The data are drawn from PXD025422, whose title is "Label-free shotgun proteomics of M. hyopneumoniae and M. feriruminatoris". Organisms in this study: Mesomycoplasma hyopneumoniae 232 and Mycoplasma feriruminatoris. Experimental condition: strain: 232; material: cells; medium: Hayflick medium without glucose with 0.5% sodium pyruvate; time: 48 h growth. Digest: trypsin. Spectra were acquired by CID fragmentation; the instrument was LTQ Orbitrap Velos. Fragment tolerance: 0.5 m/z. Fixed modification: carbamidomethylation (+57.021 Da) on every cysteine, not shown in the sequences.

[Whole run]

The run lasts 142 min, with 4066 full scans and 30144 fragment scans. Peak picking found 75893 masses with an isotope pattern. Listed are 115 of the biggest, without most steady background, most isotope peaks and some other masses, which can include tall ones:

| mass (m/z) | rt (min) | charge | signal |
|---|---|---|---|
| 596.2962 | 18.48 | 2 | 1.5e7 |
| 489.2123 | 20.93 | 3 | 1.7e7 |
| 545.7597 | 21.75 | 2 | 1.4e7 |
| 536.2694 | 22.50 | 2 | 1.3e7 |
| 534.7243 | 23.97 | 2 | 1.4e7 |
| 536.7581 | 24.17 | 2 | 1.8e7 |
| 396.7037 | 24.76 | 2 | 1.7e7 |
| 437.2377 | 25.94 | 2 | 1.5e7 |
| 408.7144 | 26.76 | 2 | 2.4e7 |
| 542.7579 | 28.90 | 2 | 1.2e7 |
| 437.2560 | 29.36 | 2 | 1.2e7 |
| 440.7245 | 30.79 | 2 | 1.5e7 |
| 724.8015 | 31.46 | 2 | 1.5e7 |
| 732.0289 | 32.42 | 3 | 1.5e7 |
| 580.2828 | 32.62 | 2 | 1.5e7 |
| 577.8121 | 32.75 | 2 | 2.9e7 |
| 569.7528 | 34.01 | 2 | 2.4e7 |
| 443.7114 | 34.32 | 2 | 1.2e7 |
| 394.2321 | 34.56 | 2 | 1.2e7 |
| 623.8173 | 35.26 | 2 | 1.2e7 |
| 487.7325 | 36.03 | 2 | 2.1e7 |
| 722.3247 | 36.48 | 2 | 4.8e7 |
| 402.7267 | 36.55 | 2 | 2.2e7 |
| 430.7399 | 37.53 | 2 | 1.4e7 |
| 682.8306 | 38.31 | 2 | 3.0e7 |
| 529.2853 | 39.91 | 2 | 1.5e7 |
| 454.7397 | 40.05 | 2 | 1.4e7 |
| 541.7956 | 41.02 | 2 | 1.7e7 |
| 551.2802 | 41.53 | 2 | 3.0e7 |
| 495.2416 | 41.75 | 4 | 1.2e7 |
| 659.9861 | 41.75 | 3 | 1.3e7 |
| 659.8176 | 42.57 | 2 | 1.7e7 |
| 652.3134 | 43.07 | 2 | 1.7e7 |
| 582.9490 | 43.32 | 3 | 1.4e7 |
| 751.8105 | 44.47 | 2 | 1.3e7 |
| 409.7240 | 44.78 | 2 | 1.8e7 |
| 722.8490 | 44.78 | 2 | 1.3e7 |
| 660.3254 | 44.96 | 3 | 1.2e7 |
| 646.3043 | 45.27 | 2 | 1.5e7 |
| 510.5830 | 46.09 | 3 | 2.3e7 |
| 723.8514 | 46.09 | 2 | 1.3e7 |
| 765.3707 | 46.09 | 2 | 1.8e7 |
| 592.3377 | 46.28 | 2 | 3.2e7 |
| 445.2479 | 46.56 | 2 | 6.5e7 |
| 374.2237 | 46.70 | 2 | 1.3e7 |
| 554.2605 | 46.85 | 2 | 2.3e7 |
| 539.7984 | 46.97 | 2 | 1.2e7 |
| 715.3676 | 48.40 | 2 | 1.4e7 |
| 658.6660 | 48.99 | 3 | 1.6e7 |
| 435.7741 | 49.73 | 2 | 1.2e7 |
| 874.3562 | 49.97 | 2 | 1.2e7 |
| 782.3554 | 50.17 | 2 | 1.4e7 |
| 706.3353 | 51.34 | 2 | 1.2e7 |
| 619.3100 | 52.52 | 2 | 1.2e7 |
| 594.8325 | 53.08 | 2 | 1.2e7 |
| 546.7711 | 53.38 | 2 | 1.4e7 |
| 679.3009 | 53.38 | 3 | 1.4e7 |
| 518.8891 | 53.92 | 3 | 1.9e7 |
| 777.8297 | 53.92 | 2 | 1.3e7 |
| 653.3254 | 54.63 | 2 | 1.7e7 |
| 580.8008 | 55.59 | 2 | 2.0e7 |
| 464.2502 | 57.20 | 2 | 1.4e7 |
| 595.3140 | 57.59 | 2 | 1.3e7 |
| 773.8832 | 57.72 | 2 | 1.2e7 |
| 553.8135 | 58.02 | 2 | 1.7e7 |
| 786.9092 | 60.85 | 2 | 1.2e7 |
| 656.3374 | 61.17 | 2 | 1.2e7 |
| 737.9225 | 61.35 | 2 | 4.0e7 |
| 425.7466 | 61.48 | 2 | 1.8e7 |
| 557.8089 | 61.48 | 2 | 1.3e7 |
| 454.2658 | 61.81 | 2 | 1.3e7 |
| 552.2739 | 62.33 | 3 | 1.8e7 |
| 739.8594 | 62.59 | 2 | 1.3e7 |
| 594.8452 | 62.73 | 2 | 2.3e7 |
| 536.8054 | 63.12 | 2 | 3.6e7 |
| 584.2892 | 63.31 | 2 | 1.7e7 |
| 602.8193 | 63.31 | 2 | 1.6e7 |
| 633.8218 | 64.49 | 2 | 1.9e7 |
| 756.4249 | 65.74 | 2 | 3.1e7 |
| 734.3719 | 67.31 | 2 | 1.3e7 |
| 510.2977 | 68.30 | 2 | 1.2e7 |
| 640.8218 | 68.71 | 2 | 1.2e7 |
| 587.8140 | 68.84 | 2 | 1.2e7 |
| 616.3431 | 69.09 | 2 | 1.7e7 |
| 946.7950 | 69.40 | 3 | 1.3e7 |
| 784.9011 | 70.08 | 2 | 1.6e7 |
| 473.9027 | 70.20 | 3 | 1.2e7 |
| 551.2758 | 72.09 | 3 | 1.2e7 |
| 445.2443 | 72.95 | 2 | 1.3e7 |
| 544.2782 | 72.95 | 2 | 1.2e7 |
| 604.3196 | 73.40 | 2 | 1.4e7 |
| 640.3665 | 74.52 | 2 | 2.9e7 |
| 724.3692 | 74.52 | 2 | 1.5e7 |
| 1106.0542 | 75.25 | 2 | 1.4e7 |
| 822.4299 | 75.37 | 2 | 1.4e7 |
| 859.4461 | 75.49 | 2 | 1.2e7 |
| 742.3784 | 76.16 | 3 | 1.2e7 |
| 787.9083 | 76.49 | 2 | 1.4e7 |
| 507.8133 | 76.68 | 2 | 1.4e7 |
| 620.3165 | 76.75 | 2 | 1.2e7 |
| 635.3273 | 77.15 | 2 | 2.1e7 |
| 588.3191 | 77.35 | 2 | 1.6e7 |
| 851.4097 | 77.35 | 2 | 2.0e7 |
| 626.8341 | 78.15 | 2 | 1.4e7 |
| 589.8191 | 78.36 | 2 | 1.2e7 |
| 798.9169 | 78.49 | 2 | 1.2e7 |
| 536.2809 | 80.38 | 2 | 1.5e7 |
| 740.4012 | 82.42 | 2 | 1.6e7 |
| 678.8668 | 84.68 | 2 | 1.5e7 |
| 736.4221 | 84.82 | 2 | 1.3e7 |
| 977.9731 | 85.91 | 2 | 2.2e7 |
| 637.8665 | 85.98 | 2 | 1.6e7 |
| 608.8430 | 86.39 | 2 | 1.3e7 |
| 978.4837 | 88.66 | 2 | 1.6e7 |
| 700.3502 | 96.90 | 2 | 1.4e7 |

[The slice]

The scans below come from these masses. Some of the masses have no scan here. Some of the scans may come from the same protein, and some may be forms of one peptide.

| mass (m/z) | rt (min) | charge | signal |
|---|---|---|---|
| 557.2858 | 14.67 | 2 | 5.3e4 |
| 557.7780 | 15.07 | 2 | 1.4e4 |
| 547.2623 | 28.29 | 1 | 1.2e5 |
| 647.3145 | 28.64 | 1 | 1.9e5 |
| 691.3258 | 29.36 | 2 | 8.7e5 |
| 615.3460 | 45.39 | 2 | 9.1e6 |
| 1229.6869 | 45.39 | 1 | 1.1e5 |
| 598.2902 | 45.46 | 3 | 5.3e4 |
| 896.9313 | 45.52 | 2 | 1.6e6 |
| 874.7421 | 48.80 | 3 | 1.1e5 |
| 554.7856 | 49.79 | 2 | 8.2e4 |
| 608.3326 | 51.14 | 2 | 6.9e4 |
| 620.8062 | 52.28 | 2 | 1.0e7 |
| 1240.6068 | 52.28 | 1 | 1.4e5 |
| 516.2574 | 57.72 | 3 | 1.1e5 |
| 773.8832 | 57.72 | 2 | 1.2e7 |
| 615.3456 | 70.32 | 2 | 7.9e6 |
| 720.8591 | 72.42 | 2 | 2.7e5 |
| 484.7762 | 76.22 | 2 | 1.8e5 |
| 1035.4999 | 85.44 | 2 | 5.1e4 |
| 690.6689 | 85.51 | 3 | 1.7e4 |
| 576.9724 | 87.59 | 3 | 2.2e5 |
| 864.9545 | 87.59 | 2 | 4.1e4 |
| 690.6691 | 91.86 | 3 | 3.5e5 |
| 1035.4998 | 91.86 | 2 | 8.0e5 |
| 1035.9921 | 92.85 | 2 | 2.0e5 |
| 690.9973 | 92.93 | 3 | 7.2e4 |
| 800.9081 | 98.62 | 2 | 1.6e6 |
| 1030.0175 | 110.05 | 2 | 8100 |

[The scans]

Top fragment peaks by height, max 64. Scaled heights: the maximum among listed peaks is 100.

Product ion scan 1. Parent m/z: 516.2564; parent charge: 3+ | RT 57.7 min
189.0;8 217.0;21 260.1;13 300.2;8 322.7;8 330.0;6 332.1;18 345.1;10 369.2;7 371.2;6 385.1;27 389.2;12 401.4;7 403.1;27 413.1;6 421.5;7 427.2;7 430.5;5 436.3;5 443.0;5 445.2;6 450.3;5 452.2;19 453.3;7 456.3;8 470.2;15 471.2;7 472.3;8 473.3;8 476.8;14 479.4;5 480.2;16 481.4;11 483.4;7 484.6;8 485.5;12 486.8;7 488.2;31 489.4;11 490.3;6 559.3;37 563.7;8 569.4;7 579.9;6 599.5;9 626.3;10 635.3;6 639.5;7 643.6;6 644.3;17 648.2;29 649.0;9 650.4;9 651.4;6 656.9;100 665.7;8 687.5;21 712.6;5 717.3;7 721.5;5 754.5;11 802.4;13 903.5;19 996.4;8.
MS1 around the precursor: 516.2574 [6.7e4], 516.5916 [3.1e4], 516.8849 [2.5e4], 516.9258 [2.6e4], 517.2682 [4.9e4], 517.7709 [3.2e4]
Fragment ions: 189.0 -> a2, 217.0 -> b2, 260.1 -> y2, 332.1 -> b3, 371.2 -> y3-H2O, 385.1 -> b4-H2O, 389.2 -> y3, 403.1 -> b4, 452.2 -> y8 2+, 488.2 -> a5, 559.3 -> y5, 563.7 -> y10-H2O 2+, 599.5 -> y11-H2O 2+, 626.3 -> b6-H2O, 644.3 -> b6 or b12 2+, 656.9 -> y12-H2O 2+, 687.5 -> y6, 802.4 -> y7, 903.5 -> y8
Interpretation: SEDAIQTDQGLELK (99%)

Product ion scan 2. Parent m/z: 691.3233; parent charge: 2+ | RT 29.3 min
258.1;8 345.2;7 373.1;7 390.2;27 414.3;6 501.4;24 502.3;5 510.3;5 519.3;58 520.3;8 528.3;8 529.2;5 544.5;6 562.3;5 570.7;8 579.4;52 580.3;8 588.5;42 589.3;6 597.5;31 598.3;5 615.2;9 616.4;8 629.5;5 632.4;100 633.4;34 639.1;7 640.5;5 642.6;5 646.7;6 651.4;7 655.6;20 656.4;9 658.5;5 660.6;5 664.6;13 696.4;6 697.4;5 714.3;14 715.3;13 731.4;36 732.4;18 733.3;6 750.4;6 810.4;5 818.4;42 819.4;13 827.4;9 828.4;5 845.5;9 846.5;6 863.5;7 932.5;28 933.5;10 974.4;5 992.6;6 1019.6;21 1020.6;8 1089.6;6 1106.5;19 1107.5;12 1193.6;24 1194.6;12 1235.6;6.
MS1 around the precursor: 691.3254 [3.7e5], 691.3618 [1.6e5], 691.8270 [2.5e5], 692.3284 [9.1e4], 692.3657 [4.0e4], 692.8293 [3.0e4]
Fragment ions: 258.1 -> b3-H2O or y2-H2O, 345.2 -> b4-H2O, 373.1 -> y3-NH3, 390.2 -> y3, 501.4 -> y9-H2O 2+ or y4-H2O, 510.3 -> y9 2+, 519.3 -> y4, 520.3 -> y4 isotope, 588.5 -> y11-H2O 2+, 597.5 -> y11 2+, 615.2 -> y5-NH3, 632.4 -> y5, 633.4 -> y5 isotope, 651.4 -> b7, 731.4 -> y6, 732.4 -> y6 isotope, 750.4 -> b8, 818.4 -> y7, 819.4 -> y7 isotope, 845.5 -> b9-H2O, 863.5 -> b9, 932.5 -> y8, 933.5 -> y8 isotope, 974.4 -> b10-H2O, 992.6 -> b10, 1019.6 -> y9, 1020.6 -> y9 isotope, 1106.5 -> y10 or b11, 1193.6 -> y11, 1194.6 -> y11 isotope, 1235.6 -> b12
Interpretation: STSSSNSVLENEK (99%)

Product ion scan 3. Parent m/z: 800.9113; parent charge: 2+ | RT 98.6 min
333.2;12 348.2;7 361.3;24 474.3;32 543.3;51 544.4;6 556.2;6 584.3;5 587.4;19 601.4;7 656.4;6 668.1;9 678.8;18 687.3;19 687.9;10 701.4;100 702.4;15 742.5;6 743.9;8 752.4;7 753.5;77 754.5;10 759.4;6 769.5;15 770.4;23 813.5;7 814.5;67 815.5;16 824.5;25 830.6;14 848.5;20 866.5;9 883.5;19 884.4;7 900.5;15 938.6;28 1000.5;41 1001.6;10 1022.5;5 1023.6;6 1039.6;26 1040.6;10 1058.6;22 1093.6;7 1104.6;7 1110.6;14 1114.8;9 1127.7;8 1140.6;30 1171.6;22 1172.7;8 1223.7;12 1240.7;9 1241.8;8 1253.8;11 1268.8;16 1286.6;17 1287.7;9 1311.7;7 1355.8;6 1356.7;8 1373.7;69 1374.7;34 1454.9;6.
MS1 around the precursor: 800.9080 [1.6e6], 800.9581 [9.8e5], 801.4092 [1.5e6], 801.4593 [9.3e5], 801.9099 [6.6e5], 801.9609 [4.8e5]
Fragment ions: 361.3 -> y3, 474.3 -> y4, 584.3 -> b6-NH3, 587.4 -> y5, 601.4 -> b6, 687.3 -> y12 2+, 701.4 -> y6, 702.4 -> y6 isotope, 743.9 -> y13 2+, 759.4 -> a7, 770.4 -> b7-NH3, 814.5 -> y7, 815.5 -> y7 isotope, 883.5 -> b8-NH3, 884.4 -> b8-NH3 isotope, 900.5 -> b8, 1000.5 -> y8, 1001.6 -> y8 isotope, 1110.6 -> b10-NH3, 1114.8 -> y9, 1127.7 -> b10, 1171.6 -> y10, 1172.7 -> y10 isotope, 1223.7 -> b11-NH3, 1240.7 -> b11, 1241.8 -> b11 isotope, 1286.6 -> y11, 1287.7 -> y11 isotope, 1311.7 -> b12, 1355.8 -> y12-H2O, 1356.7 -> y12-NH3, 1373.7 -> y12, 1374.7 -> y12 isotope
Interpretation: NISDGNWINLLADR (99%)

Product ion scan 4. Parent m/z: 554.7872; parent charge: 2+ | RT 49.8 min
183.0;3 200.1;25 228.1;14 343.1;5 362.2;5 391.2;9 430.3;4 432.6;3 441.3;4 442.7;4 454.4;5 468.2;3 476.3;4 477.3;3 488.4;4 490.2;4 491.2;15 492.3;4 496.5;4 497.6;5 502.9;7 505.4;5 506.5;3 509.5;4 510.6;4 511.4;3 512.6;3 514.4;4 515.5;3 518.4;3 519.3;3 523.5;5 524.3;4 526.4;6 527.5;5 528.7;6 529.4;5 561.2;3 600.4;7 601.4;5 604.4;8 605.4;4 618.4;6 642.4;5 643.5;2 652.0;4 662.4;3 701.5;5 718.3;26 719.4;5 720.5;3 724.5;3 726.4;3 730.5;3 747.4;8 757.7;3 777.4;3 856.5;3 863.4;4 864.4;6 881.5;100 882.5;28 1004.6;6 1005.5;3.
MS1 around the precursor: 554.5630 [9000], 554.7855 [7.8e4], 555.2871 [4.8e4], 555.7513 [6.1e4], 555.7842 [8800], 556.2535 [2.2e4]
Fragment ions: 200.1 -> a2, 228.1 -> b2, 362.2 -> y3, 391.2 -> b3, 491.2 -> y4, 492.3 -> y4 isotope, 505.4 -> b4, 600.4 -> b5-H2O, 604.4 -> y5, 605.4 -> y5 isotope, 618.4 -> b5, 701.5 -> y6-NH3, 718.3 -> y6, 730.5 -> b6-NH3, 747.4 -> b6, 863.4 -> y7-H2O, 864.4 -> y7-NH3, 881.5 -> y7, 882.5 -> y7 isotope
Interpretation: NIYNLENTK (99%)

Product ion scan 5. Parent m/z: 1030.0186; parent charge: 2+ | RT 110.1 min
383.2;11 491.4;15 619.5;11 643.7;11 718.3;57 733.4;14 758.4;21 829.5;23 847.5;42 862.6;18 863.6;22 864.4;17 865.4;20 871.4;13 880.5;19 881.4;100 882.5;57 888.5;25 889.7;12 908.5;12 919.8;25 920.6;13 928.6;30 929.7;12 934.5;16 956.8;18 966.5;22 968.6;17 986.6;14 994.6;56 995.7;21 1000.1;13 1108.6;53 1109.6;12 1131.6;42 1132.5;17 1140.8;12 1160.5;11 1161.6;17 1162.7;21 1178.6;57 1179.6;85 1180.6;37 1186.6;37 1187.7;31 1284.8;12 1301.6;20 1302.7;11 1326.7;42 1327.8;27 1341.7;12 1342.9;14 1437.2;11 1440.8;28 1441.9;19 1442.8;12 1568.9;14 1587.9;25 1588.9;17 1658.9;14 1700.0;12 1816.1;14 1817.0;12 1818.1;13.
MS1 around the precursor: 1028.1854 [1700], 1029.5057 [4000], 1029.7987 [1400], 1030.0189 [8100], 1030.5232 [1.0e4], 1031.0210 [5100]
Compared with scan 4, this peptide measures about 950.46 Da heavier. Recurring here: that scan's y4, y6 and y7. Shifted by that mass: that scan's b2 to 1178.6 (b10 here), b3 to 1341.7 (b11 here), b5 to 1568.9 (b13 here).
Fragment ions: 383.2 -> b3-H2O, 491.4 -> y4, 718.3 -> y6, 733.4 -> b6, 862.6 -> b7-H2O, 863.6 -> b7-NH3 or y7-H2O, 880.5 -> b7 or y15 2+, 881.4 -> y7, 882.5 -> y7 isotope, 934.5 -> b8-NH3, 994.6 -> y8, 995.7 -> y8 isotope, 1108.6 -> y9, 1109.6 -> y9 isotope, 1161.6 -> b10-NH3 or y10-H2O, 1162.7 -> y10-NH3, 1178.6 -> b10, 1179.6 -> y10, 1180.6 -> y10 isotope, 1326.7 -> y11, 1327.8 -> y11 isotope, 1341.7 -> b11, 1440.8 -> y12, 1441.9 -> y12 isotope, 1568.9 -> b13, 1587.9 -> y13, 1588.9 -> y13 isotope, 1658.9 -> y14
Interpretation: IWTAFNFANIYNLENTK (99%)

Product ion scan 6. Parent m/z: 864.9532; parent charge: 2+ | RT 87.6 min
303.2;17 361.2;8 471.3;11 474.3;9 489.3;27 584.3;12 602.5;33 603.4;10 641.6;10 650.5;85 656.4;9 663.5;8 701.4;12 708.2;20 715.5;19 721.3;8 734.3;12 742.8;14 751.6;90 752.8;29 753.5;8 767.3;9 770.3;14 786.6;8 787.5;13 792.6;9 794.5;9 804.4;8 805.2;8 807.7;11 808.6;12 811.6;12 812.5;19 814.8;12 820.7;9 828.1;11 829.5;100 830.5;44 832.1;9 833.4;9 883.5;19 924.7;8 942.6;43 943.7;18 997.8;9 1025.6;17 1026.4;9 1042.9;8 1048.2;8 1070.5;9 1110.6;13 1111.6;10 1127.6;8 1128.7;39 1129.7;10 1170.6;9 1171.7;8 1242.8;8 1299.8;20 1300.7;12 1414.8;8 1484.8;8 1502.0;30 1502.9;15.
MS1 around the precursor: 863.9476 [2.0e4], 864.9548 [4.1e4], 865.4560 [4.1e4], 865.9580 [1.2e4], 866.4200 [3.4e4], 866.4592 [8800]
Compared with scan 3, this peptide measures about 128.08 Da heavier. The peaks in common include scan 3's b10. Moved by the same mass: scan 3's y3 to 489.3 (y4 here), y4 to 602.5 (y5 here), y5 to 715.5 (y6 here), y6 to 829.5 (y7 here), y7 to 942.6 (y8 here).
Fragment ions: 303.2 -> y2, 471.3 -> y4-H2O, 489.3 -> y4, 584.3 -> b6-NH3, 602.5 -> y5, 603.4 -> y5 isotope, 650.5 -> y11 2+, 708.2 -> y12 2+, 715.5 -> y6, 751.6 -> y13 2+, 770.3 -> b7-NH3, 787.5 -> b7, 811.6 -> y7-H2O, 812.5 -> y7-NH3, 829.5 -> y7, 830.5 -> y7 isotope, 883.5 -> b8-NH3, 924.7 -> y8-H2O, 942.6 -> y8, 943.7 -> y8 isotope, 1110.6 -> b10-NH3 or y9-H2O, 1127.6 -> b10, 1128.7 -> y9, 1129.7 -> y9 isotope, 1242.8 -> y10, 1299.8 -> y11, 1300.7 -> y11 isotope, 1414.8 -> y12, 1484.8 -> y13-NH3, 1502.0 -> y13, 1502.9 -> y13 isotope
Interpretation: NISDGNWINLLADRK (99%)

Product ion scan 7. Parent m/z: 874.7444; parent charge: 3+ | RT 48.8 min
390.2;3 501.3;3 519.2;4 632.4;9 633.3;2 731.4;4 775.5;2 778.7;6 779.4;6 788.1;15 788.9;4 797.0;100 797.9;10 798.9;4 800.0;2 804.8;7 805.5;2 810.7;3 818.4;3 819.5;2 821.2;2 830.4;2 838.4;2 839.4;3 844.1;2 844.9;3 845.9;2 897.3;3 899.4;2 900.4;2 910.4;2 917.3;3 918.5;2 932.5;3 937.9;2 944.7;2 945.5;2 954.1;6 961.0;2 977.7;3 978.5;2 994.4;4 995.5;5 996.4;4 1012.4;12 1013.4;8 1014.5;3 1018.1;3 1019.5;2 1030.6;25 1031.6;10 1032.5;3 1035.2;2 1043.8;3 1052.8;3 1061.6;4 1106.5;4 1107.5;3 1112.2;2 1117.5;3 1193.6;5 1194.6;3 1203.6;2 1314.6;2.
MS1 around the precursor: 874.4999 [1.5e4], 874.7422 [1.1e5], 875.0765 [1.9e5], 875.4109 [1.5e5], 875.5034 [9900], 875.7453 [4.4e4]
Relative to scan 2, this peptide measures about 1240.58 Da heavier. Shared peaks include scan 2's y3, y4, y5, y6, y7, y8, y9 and y11.
Fragment ions: 390.2 -> y3, 519.2 -> y4, 632.4 -> y5, 633.3 -> y5 isotope, 731.4 -> y6, 788.1 -> y15-H2O 2+, 797.0 -> y15 2+, 818.4 -> y7, 819.5 -> y7 isotope, 830.4 -> b8, 917.3 -> b9, 918.5 -> b9 isotope, 932.5 -> y8, 954.1 -> y18 2+, 1012.4 -> b10-H2O, 1018.1 -> y19 2+, 1019.5 -> y9, 1030.6 -> b10, 1031.6 -> b10 isotope, 1061.6 -> y20 2+, 1106.5 -> y10, 1107.5 -> y10 isotope, 1112.2 -> y21 2+, 1193.6 -> y11, 1194.6 -> y11 isotope
Interpretation: SSPQTSQNSLPNSTSSSNSVLENEK (99%)

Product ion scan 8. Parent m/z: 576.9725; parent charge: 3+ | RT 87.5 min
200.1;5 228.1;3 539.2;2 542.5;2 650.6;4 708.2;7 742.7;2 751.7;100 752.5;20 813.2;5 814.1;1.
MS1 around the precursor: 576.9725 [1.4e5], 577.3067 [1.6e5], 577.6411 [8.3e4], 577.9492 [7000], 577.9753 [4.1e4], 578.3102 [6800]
Same neutral mass as scan 6, at another charge and at about the same time. Recurring here: that scan's y11 2+, y12 2+ and y13 2+.
Fragment ions: 200.1 -> a2, 228.1 -> b2, 650.6 -> y11 2+, 708.2 -> y12 2+, 742.7 -> y13-H2O 2+, 751.7 -> y13 2+
Interpretation: NISDGNWINLLADRK (60%) / another sequence or form (40%)

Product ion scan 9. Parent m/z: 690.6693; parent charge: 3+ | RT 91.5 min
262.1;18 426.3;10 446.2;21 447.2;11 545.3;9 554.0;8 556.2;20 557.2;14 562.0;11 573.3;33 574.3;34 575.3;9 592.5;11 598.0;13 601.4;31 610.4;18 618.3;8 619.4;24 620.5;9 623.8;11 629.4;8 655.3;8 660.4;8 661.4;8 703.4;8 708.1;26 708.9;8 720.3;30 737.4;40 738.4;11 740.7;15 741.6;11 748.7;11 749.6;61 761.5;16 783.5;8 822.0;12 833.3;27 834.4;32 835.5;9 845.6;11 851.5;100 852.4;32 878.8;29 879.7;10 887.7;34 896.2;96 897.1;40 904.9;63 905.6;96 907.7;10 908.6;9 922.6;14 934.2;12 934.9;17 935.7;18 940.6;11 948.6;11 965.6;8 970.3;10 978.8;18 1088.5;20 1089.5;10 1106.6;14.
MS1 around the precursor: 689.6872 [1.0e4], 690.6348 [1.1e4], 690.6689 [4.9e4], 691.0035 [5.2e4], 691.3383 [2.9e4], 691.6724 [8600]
Fragment ions: 262.1 -> b2, 426.3 -> y7 2+, 446.2 -> y4 or a4, 554.0 -> b10 2+, 556.2 -> b5-NH3 or y5-H2O, 562.0 -> y10 2+, 573.3 -> b5, 574.3 -> y5, 575.3 -> y5 isotope, 601.4 -> b11-H2O 2+, 610.4 -> b11 2+ or y11-H2O 2+, 619.4 -> y11 2+, 703.4 -> b6-NH3, 720.3 -> b6, 737.4 -> y6, 738.4 -> y6 isotope, 749.6 -> y13 2+, 833.3 -> b7 or y7-H2O, 834.4 -> y7-NH3, 835.5 -> y7-NH3 isotope, 851.5 -> y7, 852.4 -> y7 isotope, 904.9 -> y16 2+, 934.2 -> b16 2+, 948.6 -> b8, 1088.5 -> b10-H2O, 1089.5 -> b10-H2O isotope, 1106.6 -> b10
Interpretation: FNPDVFLDGTINYQNQGK (99%)

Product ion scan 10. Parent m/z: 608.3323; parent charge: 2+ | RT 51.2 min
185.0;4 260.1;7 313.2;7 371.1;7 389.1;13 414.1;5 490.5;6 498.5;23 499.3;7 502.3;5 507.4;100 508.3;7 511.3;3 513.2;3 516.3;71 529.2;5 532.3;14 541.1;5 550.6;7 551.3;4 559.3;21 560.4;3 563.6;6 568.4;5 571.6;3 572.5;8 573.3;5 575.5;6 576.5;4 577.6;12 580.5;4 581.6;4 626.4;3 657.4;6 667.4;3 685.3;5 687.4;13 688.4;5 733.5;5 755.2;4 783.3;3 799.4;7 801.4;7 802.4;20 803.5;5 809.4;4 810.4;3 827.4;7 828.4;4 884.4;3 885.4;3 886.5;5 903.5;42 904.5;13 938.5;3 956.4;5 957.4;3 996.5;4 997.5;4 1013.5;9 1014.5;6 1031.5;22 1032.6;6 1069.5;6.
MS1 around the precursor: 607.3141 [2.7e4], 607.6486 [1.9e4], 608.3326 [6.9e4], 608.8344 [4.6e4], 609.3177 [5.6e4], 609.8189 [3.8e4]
Against scan 1, the neutral mass is about 331.10 Da lighter. Recurring here: scan 1's y2, y3, y5, y6, y7 and y8.
Fragment ions: 260.1 -> y2, 313.2 -> b3, 389.1 -> y3, 414.1 -> b4, 502.3 -> y4, 507.4 -> y9-H2O 2+, 511.3 -> b5-H2O, 516.3 -> y9 2+, 529.2 -> b5, 559.3 -> y5, 560.4 -> y5 isotope, 657.4 -> b6, 687.4 -> y6, 688.4 -> y6 isotope, 799.4 -> a8, 802.4 -> y7, 803.5 -> y7 isotope, 809.4 -> b8-H2O, 827.4 -> b8, 828.4 -> b8 isotope, 885.4 -> y8-H2O, 886.5 -> y8-NH3, 903.5 -> y8, 904.5 -> y8 isotope, 938.5 -> b9-H2O, 956.4 -> b9, 957.4 -> b9 isotope, 1013.5 -> y9-H2O, 1031.5 -> y9, 1032.6 -> y9 isotope, 1069.5 -> b10
Interpretation: AIQTDQGLELK (99%)

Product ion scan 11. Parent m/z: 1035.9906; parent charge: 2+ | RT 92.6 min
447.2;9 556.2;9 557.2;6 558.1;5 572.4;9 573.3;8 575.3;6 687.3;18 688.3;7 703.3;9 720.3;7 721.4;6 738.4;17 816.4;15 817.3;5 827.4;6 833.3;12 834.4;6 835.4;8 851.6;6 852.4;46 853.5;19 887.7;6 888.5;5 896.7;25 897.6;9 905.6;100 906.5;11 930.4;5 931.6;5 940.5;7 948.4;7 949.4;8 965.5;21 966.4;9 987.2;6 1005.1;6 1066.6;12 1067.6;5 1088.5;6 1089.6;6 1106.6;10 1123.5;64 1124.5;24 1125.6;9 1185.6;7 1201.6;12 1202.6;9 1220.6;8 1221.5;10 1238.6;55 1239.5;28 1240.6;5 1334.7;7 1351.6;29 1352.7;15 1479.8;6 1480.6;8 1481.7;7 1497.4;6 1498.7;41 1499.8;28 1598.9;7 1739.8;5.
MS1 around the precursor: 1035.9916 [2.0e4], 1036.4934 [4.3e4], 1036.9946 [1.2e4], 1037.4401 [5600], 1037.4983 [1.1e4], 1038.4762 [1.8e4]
Fragment ions: 447.2 -> y4, 556.2 -> b5-NH3, 573.3 -> b5, 575.3 -> y5, 703.3 -> b6-NH3, 738.4 -> y6, 816.4 -> b7-NH3, 817.3 -> b7-NH3 isotope, 835.4 -> y7-NH3, 852.4 -> y7, 853.5 -> y7 isotope, 905.6 -> y16 2+, 930.4 -> b8-H2O, 931.6 -> b8-NH3, 965.5 -> y8, 966.4 -> y8 isotope, 1066.6 -> y9, 1067.6 -> y9 isotope, 1088.5 -> b10-H2O, 1089.6 -> b10-NH3, 1106.6 -> b10, 1123.5 -> y10, 1124.5 -> y10 isotope, 1201.6 -> b11-H2O, 1220.6 -> y11-H2O, 1221.5 -> y11-NH3, 1238.6 -> y11, 1239.5 -> y11 isotope, 1334.7 -> y12-NH3, 1351.6 -> y12, 1352.7 -> y12 isotope, 1479.8 -> b13-NH3, 1480.6 -> y13-H2O, 1498.7 -> y13, 1499.8 -> y13 isotope, 1739.8 -> b15
Interpretation: FNPDVFLDGTINYQDQGK (99%)

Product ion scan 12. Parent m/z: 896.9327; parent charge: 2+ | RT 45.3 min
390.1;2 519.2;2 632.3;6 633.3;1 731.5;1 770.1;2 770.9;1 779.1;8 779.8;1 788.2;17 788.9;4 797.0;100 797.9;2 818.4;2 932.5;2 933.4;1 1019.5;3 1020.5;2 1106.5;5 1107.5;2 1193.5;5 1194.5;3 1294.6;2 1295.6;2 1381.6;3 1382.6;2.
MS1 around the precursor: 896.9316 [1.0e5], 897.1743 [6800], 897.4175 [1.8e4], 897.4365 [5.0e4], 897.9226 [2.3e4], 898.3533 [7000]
Relative to scan 2, the neutral mass is about 411.22 Da heavier. The peaks in common include that scan's y3, y4, y5, y7, y8, y9 and y11.
Fragment ions: 390.1 -> y3, 519.2 -> y4, 632.3 -> y5, 633.3 -> y5 isotope, 788.2 -> y15-H2O 2+, 797.0 -> y15 2+, 818.4 -> y7, 932.5 -> y8, 933.4 -> y8 isotope, 1019.5 -> y9, 1020.5 -> y9 isotope, 1106.5 -> y10, 1107.5 -> y10 isotope, 1193.5 -> y11, 1194.5 -> y11 isotope, 1294.6 -> y12, 1295.6 -> y12 isotope, 1381.6 -> y13, 1382.6 -> y13 isotope
Interpretation: SLPNSTSSSNSVLENEK (99%)

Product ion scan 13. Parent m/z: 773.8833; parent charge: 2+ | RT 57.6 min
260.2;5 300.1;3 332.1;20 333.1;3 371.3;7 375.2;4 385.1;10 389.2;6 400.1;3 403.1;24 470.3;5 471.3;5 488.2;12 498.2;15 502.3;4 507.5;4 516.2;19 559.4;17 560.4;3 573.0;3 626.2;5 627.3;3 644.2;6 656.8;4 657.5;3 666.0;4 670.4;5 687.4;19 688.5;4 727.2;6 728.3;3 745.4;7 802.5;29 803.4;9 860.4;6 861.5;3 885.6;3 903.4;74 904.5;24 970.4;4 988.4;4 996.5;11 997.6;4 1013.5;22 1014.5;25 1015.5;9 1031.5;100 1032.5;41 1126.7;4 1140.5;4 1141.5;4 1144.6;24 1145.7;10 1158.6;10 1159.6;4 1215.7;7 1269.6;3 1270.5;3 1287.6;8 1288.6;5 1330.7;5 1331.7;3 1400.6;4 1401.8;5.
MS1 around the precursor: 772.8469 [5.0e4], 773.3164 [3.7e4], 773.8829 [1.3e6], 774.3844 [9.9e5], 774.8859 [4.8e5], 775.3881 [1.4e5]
The same neutral mass as scan 1, at another charge and at about the same time. Recurring here: that scan's b3, b4, y2, y3, y5, y6, y7 and y8.
Fragment ions: 260.2 -> y2, 332.1 -> b3, 371.3 -> y3-H2O, 375.2 -> a4, 385.1 -> b4-H2O, 389.2 -> y3, 403.1 -> b4, 488.2 -> a5, 498.2 -> b5-H2O, 502.3 -> y4, 516.2 -> b5, 559.4 -> y5, 560.4 -> y5 isotope, 573.0 -> y10 2+, 626.2 -> b6-H2O, 644.2 -> b6, 666.0 -> y12 2+, 670.4 -> y6-NH3, 687.4 -> y6, 688.5 -> y6 isotope, 727.2 -> b7-H2O, 745.4 -> b7, 802.5 -> y7, 803.4 -> y7 isotope, 860.4 -> b8, 861.5 -> b8 isotope, 885.6 -> y8-H2O, 903.4 -> y8, 904.5 -> y8 isotope, 970.4 -> b9-H2O, 988.4 -> b9, 1013.5 -> y9-H2O, 1014.5 -> y9-NH3, 1015.5 -> y9-NH3 isotope, 1031.5 -> y9, 1032.5 -> y9 isotope, 1126.7 -> y10-H2O, 1140.5 -> b11-H2O, 1144.6 -> y10, 1145.7 -> y10 isotope, 1158.6 -> b11, 1159.6 -> b11 isotope, 1215.7 -> y11, 1269.6 -> b12-H2O, 1287.6 -> b12, 1288.6 -> b12 isotope, 1330.7 -> y12, 1331.7 -> y12 isotope, 1400.6 -> b13
Interpretation: SEDAIQTDQGLELK (99%)

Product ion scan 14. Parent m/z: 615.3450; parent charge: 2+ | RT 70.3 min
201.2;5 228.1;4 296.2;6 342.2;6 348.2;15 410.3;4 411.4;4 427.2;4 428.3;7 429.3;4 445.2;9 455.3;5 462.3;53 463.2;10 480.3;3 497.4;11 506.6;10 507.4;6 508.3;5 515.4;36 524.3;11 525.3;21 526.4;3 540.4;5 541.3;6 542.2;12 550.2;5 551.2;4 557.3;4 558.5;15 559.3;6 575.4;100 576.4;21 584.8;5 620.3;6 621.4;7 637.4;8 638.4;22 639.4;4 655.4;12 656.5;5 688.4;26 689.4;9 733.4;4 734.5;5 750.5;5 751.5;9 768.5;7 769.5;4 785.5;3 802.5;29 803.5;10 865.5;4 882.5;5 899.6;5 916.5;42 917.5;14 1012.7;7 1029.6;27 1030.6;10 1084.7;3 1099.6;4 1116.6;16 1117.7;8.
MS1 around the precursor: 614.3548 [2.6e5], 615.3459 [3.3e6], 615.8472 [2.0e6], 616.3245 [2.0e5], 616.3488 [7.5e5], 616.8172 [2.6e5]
Fragment ions: 201.2 -> b2, 296.2 -> b3-H2O, 348.2 -> y3, 410.3 -> b4-H2O, 428.3 -> b4, 445.2 -> y4-NH3, 462.3 -> y4, 463.2 -> y4 isotope, 515.4 -> y9 2+, 524.3 -> b5-H2O, 525.3 -> b5-NH3, 526.4 -> b5-NH3 isotope, 542.2 -> b5, 557.3 -> y5-H2O, 575.4 -> y5, 576.4 -> y5 isotope, 637.4 -> b6-H2O, 638.4 -> b6-NH3, 639.4 -> b6-NH3 isotope, 655.4 -> b6, 656.5 -> b6 isotope, 688.4 -> y6, 689.4 -> y6 isotope, 750.5 -> b7-H2O, 751.5 -> b7-NH3, 768.5 -> b7, 769.5 -> b7 isotope, 785.5 -> y7-NH3, 802.5 -> y7, 803.5 -> y7 isotope, 865.5 -> b8-NH3, 882.5 -> b8, 899.6 -> y8-NH3, 916.5 -> y8, 917.5 -> y8 isotope, 1029.6 -> y9, 1030.6 -> y9 isotope, 1099.6 -> y10-NH3, 1116.6 -> y10, 1117.7 -> y10 isotope
Interpretation: ISLNNIINSNK (99%)

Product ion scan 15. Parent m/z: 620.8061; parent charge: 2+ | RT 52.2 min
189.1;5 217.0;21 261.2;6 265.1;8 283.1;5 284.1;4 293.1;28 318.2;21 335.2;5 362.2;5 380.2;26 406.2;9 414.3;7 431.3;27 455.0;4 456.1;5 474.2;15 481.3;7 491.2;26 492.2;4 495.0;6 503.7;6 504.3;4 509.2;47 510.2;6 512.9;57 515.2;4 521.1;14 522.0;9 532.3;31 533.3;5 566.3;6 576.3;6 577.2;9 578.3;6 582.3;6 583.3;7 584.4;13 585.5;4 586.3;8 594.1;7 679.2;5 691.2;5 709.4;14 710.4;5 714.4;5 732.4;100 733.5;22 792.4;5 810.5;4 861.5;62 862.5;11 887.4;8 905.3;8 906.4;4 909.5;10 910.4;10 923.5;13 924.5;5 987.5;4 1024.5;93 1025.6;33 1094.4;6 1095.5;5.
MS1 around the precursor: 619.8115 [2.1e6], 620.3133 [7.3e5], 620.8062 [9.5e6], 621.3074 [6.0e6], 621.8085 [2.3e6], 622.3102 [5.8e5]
Fragment ions: 189.1 -> a2, 217.0 -> b2, 261.2 -> y2, 318.2 -> y3, 362.2 -> b3-H2O, 380.2 -> b3, 414.3 -> y4-NH3, 431.3 -> y4, 491.2 -> b4-H2O, 492.2 -> b4-H2O isotope, 509.2 -> b4, 510.2 -> b4 isotope, 512.9 -> y9 2+, 515.2 -> y5-NH3, 532.3 -> y5, 533.3 -> y5 isotope, 577.2 -> y10 2+, 691.2 -> b6-H2O, 709.4 -> b6, 710.4 -> b6 isotope, 714.4 -> y7-H2O, 732.4 -> y7, 733.5 -> y7 isotope, 792.4 -> b7-H2O, 861.5 -> y8, 862.5 -> y8 isotope, 923.5 -> b8, 924.5 -> b8 isotope, 1024.5 -> y9, 1025.6 -> y9 isotope, 1094.4 -> b10, 1095.5 -> b10 isotope
Interpretation: SEYEISTLGNK (98%)

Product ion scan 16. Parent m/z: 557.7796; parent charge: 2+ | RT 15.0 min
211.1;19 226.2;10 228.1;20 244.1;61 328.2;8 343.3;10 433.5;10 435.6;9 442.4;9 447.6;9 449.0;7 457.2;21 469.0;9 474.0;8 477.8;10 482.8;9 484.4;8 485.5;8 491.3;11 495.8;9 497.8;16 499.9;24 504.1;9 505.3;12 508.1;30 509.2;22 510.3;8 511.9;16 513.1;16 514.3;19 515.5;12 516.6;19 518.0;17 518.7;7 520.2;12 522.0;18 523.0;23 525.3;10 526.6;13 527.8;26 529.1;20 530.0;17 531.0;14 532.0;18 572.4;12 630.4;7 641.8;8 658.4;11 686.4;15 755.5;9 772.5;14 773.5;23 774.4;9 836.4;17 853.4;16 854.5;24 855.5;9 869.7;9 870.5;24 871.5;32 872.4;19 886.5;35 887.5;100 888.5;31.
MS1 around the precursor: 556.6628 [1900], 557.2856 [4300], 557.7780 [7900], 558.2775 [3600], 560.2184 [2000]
Fragment ions: 211.1 -> b2-NH3, 226.2 -> y2-H2O, 228.1 -> b2, 244.1 -> y2, 343.3 -> y3, 457.2 -> y4, 508.1 -> y9 2+, 572.4 -> y5, 630.4 -> a6, 658.4 -> b6, 686.4 -> y6, 773.5 -> y7, 774.4 -> y7 isotope, 871.5 -> b8, 872.4 -> b8 isotope, 887.5 -> y8, 888.5 -> y8 isotope
Interpretation: VQNSNN(deam)NVPK (90%)

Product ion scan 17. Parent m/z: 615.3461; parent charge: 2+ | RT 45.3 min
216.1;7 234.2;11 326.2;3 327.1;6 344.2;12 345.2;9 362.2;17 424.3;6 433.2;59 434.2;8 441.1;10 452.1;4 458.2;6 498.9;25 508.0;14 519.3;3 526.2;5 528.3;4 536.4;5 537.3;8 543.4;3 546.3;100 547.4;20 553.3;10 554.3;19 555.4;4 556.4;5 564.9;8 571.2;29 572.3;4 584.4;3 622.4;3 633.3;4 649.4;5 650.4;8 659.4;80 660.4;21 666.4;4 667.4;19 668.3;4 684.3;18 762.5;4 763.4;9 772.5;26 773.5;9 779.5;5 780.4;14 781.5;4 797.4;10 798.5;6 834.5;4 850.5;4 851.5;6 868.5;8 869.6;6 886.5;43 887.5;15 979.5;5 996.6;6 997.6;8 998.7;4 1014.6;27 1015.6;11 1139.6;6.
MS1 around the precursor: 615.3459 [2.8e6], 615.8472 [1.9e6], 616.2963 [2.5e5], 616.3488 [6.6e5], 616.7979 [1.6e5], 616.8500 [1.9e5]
Fragment ions: 234.2 -> y2, 326.2 -> b3-H2O, 327.1 -> b3-NH3, 344.2 -> b3 or y3-H2O, 362.2 -> y3, 433.2 -> y4, 434.2 -> y4 isotope, 441.1 -> b4-NH3, 458.2 -> b4, 508.0 -> y9 2+, 528.3 -> y5-H2O, 546.3 -> y5, 547.4 -> y5 isotope, 553.3 -> b5-H2O, 554.3 -> b5-NH3, 555.4 -> b5-NH3 isotope, 564.9 -> y10 2+, 571.2 -> b5, 572.3 -> b5 isotope, 659.4 -> y6, 660.4 -> y6 isotope, 666.4 -> b6-H2O, 667.4 -> b6-NH3, 668.3 -> b6-NH3 isotope, 684.3 -> b6, 772.5 -> y7, 773.5 -> y7 isotope, 779.5 -> b7-H2O, 780.4 -> b7-NH3, 781.5 -> b7-NH3 isotope, 797.4 -> b7, 798.5 -> b7 isotope, 850.5 -> b8-H2O, 851.5 -> b8-NH3, 886.5 -> y8, 887.5 -> y8 isotope, 979.5 -> b9-NH3, 997.6 -> y9-NH3, 998.7 -> y9-NH3 isotope, 1014.6 -> y9, 1015.6 -> y9 isotope
Interpretation: TNQNLILAQSK (99%)

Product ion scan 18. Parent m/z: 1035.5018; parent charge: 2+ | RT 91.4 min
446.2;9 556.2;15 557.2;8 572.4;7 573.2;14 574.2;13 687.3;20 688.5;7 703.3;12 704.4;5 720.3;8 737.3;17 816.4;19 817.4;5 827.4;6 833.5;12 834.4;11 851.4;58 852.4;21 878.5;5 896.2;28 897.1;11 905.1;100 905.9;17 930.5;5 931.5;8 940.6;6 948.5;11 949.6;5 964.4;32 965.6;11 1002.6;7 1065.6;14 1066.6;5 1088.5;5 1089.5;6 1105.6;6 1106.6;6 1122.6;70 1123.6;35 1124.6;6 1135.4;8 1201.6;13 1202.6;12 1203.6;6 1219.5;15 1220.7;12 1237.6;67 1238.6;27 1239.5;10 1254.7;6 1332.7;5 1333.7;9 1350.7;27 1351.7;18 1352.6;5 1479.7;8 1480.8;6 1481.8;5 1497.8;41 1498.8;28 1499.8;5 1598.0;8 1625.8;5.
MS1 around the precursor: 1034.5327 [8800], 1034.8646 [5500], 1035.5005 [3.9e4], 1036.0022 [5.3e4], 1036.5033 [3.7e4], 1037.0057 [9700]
The same neutral mass as scan 9, at another charge and at about the same time. Shared peaks include that scan's b5, b6, b8, b10, y5, y6, y7 and y16 2+.
Fragment ions: 446.2 -> y4, 556.2 -> b5-NH3 or y5-H2O, 573.2 -> b5, 574.2 -> y5, 703.3 -> b6-NH3, 704.4 -> b6-NH3 isotope, 720.3 -> b6, 737.3 -> y6, 816.4 -> b7-NH3, 817.4 -> b7-NH3 isotope, 833.5 -> b7, 851.4 -> y7, 852.4 -> y7 isotope, 905.1 -> y16 2+, 930.5 -> b8-H2O, 931.5 -> b8-NH3, 948.5 -> b8, 949.6 -> b8 isotope, 964.4 -> y8, 965.6 -> y8 isotope, 1065.6 -> y9, 1066.6 -> y9 isotope, 1088.5 -> b10-H2O, 1089.5 -> b10-NH3, 1105.6 -> y10-NH3, 1106.6 -> b10, 1122.6 -> y10, 1123.6 -> y10 isotope, 1201.6 -> b11-H2O, 1219.5 -> b11, 1220.7 -> b11 isotope, 1237.6 -> y11, 1238.6 -> y11 isotope, 1332.7 -> y12-H2O, 1333.7 -> b12, 1350.7 -> y12, 1351.7 -> y12 isotope, 1497.8 -> y13, 1498.8 -> y13 isotope
Interpretation: FNPDVFLDGTINYQNQGK (99%)

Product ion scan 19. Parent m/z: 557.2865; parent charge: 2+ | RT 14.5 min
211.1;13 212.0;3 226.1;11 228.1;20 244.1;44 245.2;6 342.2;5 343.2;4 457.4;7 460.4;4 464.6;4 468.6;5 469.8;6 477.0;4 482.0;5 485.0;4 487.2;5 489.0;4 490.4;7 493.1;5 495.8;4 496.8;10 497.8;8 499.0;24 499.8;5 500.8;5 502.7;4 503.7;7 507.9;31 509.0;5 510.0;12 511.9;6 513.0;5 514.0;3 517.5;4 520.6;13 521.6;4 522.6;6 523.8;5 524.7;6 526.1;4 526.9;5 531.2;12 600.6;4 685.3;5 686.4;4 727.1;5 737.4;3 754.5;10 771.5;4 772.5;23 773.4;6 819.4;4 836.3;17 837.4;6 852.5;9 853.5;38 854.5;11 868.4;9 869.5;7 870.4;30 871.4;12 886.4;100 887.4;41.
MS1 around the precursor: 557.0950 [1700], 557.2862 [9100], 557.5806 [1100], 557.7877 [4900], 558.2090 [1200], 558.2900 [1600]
Against scan 16, the neutral mass is about 0.99 Da lighter. Recurring here: scan 16's b2, y2, y4 and y9 2+.
Fragment ions: 211.1 -> b2-NH3, 226.1 -> y2-H2O, 228.1 -> b2, 244.1 -> y2, 342.2 -> b3, 457.4 -> y4, 507.9 -> y9 2+, 526.1 -> b5-NH3, 685.3 -> y6, 754.5 -> y7-H2O or b7-NH3, 771.5 -> b7, 772.5 -> y7, 773.4 -> y7 isotope, 852.5 -> b8-H2O, 868.4 -> y8-H2O, 870.4 -> b8, 871.4 -> b8 isotope, 886.4 -> y8, 887.4 -> y8 isotope
Interpretation: VQNSNNNVPK (99%)

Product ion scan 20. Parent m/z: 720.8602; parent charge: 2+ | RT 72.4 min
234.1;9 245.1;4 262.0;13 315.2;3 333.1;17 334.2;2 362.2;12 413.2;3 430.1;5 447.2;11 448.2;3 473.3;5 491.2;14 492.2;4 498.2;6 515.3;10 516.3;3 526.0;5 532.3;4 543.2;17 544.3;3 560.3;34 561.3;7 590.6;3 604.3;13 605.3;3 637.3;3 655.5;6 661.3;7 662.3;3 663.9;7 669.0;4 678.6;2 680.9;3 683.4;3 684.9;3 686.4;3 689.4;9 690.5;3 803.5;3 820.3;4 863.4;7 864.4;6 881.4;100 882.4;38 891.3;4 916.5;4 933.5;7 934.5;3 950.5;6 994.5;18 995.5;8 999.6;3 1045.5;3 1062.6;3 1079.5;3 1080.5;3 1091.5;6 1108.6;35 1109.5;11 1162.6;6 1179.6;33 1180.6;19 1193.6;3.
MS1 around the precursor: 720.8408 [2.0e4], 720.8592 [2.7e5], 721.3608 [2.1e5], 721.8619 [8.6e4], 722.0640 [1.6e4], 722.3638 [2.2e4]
Relative to scan 4, the neutral mass is about 332.15 Da heavier. Shared peaks include scan 4's y3, y4, y5 and y7. Shifted by that mass: scan 4's b2 to 560.3 (b5 here), b5 to 950.5 (b8 here), b6 to 1079.5 (b9 here).
Fragment ions: 234.1 -> a2, 245.1 -> b2-NH3, 262.0 -> b2, 315.2 -> b3-H2O, 333.1 -> b3, 362.2 -> y3, 430.1 -> b4-NH3, 447.2 -> b4, 448.2 -> b4 isotope, 473.3 -> y4-H2O, 491.2 -> y4, 492.2 -> y4 isotope, 532.3 -> a5, 543.2 -> b5-NH3, 544.3 -> b5-NH3 isotope, 560.3 -> b5, 561.3 -> b5 isotope, 604.3 -> y5, 605.3 -> y5 isotope, 663.9 -> y11 2+, 820.3 -> b7-NH3, 863.4 -> y7-H2O, 881.4 -> y7, 882.4 -> y7 isotope, 933.5 -> b8-NH3, 934.5 -> b8-NH3 isotope, 950.5 -> b8, 994.5 -> y8, 995.5 -> y8 isotope, 1079.5 -> b9, 1080.5 -> b9 isotope, 1091.5 -> y9-NH3, 1108.6 -> y9, 1109.5 -> y9 isotope, 1162.6 -> y10-NH3, 1179.6 -> y10, 1180.6 -> y10 isotope, 1193.6 -> b10
Interpretation: NFANIYNLENTK (99%)

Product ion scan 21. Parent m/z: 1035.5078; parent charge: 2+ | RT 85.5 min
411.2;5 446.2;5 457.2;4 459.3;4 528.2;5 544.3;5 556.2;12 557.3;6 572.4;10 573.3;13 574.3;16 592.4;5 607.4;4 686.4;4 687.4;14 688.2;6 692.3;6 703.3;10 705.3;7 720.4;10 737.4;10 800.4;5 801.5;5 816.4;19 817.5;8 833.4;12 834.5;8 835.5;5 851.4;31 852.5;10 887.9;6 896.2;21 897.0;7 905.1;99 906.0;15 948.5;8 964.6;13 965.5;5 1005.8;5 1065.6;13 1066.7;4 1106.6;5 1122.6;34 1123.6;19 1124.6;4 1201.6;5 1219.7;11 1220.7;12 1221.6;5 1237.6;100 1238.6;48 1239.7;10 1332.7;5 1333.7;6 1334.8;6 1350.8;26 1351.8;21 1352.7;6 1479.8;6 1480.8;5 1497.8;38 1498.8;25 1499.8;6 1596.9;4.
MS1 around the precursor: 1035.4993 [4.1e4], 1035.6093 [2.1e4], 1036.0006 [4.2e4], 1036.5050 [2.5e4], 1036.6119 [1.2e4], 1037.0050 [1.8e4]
The same precursor as scan 18, but 6 min earlier. The peaks in common include scan 18's y7, y8, y9, y10, y11, y12, y13 and y16 2+.
Fragment ions: 457.2 -> b4-NH3, 556.2 -> b5-NH3, 573.3 -> b5, 574.3 -> y5, 692.3 -> a6, 703.3 -> b6-NH3, 720.4 -> b6, 737.4 -> y6, 816.4 -> b7-NH3, 817.5 -> b7-NH3 isotope, 833.4 -> b7, 851.4 -> y7, 852.5 -> y7 isotope, 896.2 -> y16-H2O 2+, 905.1 -> y16 2+, 948.5 -> b8, 964.6 -> y8, 965.5 -> y8 isotope, 1065.6 -> y9, 1066.7 -> y9 isotope, 1106.6 -> b10, 1122.6 -> y10, 1123.6 -> y10 isotope, 1201.6 -> b11-H2O, 1219.7 -> b11, 1237.6 -> y11, 1238.6 -> y11 isotope, 1332.7 -> y12-H2O, 1333.7 -> b12, 1334.8 -> b12 isotope, 1350.8 -> y12, 1351.8 -> y12 isotope, 1497.8 -> y13, 1498.8 -> y13 isotope, 1596.9 -> y14
Interpretation: FNPDVFLDGTINYQNQGK (90%)

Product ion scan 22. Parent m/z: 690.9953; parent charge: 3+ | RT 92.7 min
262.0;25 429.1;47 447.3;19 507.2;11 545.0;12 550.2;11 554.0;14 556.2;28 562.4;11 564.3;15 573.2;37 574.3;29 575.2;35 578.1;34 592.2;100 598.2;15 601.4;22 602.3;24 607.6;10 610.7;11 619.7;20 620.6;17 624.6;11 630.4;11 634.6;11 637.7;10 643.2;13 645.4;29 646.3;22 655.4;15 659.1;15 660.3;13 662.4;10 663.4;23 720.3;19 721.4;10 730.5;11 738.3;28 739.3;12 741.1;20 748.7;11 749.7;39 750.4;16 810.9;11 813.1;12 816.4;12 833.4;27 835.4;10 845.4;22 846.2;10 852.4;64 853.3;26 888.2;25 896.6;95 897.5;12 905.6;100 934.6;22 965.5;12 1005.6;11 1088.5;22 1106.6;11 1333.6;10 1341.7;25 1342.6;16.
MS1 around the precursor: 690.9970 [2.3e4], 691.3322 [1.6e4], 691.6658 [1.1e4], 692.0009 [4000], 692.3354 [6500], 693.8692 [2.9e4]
Same neutral mass as scan 11, at another charge and at about the same time. Shared peaks include that scan's b5, b10, y4, y5, y6, y7, y8 and y16 2+.
Fragment ions: 262.0 -> b2, 447.3 -> y4, 556.2 -> b5-NH3, 562.4 -> y10 2+, 573.2 -> b5, 575.2 -> y5, 601.4 -> b11-H2O 2+, 610.7 -> b11 2+ or y11-H2O 2+, 619.7 -> y11 2+, 720.3 -> b6, 721.4 -> b6 isotope, 738.3 -> y6, 739.3 -> y6 isotope, 749.7 -> y13 2+, 813.1 -> b14 2+, 833.4 -> b7, 852.4 -> y7, 853.3 -> y7 isotope, 896.6 -> y16-H2O 2+, 905.6 -> y16 2+, 934.6 -> b16 2+, 965.5 -> y8, 1088.5 -> b10-H2O, 1106.6 -> b10, 1333.6 -> b12
Interpretation: FNPDVFLDGTINYQDQGK (99%)

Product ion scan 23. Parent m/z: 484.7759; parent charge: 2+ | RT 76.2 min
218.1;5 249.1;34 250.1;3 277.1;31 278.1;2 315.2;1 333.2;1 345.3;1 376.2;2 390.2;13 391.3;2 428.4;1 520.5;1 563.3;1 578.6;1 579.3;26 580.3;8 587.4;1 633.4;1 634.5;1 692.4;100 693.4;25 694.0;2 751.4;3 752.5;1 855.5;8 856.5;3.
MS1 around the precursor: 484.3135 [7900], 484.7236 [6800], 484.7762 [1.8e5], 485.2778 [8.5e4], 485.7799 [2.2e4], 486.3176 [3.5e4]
Fragment ions: 218.1 -> y2, 249.1 -> a2, 277.1 -> b2, 333.2 -> y3, 390.2 -> b3, 391.3 -> b3 isotope, 579.3 -> y5, 580.3 -> y5 isotope, 692.4 -> y6, 693.4 -> y6 isotope, 751.4 -> b6, 752.5 -> b6 isotope, 855.5 -> y7, 856.5 -> y7 isotope
Interpretation: IYLVFDAK (99%)

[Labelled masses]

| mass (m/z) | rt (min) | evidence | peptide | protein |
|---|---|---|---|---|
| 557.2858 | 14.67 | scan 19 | VQNSNNNVPK | P102 |
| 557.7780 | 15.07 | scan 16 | VQNSNN(deam)NVPK | P102 |
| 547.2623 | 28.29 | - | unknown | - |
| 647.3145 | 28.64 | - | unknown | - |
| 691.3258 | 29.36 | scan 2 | STSSSNSVLENEK | P102 |
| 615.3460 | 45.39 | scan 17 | TNQNLILAQSK | P102 |
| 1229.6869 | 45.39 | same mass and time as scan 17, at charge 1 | TNQNLILAQSK | P102 |
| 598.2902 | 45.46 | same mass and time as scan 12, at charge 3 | SLPNSTSSSNSVLENEK | P102 |
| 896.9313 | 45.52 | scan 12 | SLPNSTSSSNSVLENEK | P102 |
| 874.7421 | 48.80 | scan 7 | SSPQTSQNSLPNSTSSSNSVLENEK | P102 |
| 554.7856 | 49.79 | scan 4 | NIYNLENTK | P102 |
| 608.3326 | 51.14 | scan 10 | AIQTDQGLELK | P102 |
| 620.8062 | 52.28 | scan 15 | SEYEISTLGNK | P102 |
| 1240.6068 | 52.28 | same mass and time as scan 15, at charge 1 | SEYEISTLGNK | P102 |
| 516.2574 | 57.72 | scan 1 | SEDAIQTDQGLELK | P102 |
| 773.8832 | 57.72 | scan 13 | SEDAIQTDQGLELK | P102 |
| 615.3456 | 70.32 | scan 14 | ISLNNIINSNK | P102 |
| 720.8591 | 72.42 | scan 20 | NFANIYNLENTK | P102 |
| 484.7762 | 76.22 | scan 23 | IYLVFDAK | P102 |
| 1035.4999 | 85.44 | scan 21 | FNPDVFLDGTINYQNQGK | P102 |
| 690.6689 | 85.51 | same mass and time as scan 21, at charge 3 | FNPDVFLDGTINYQNQGK | P102 |
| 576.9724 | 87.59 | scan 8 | NISDGNWINLLADRK (uncertain) | P102, if the peptide is right |
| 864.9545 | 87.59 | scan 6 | NISDGNWINLLADRK | P102 |
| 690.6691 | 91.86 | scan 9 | FNPDVFLDGTINYQNQGK | P102 |
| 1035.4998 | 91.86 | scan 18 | FNPDVFLDGTINYQNQGK | P102 |
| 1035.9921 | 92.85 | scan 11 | FNPDVFLDGTINYQDQGK | P102 (or a close relative) |
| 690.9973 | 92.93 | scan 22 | FNPDVFLDGTINYQDQGK | P102 (or a close relative) |
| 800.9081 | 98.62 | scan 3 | NISDGNWINLLADR | P102 |
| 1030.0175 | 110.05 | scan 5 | IWTAFNFANIYNLENTK | P102 |

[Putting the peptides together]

- Scans 1, 2, 3, 4, 5, 6, 7, 9, 10, 11, 12, 13, 14, 15, 16, 17, 18, 19, 20, 21, 22 and 23: 17 peptides of Protein p102 (P102, Q601M0, Mesomycoplasma hyopneumoniae). These scans cover residues 574-598, 603-630, 641-662, 671-688, 707-720, 745-767 and 775-784 of its 904 residues. 1 of the peptides could also come from a close relative. Scan 8 may belong here too.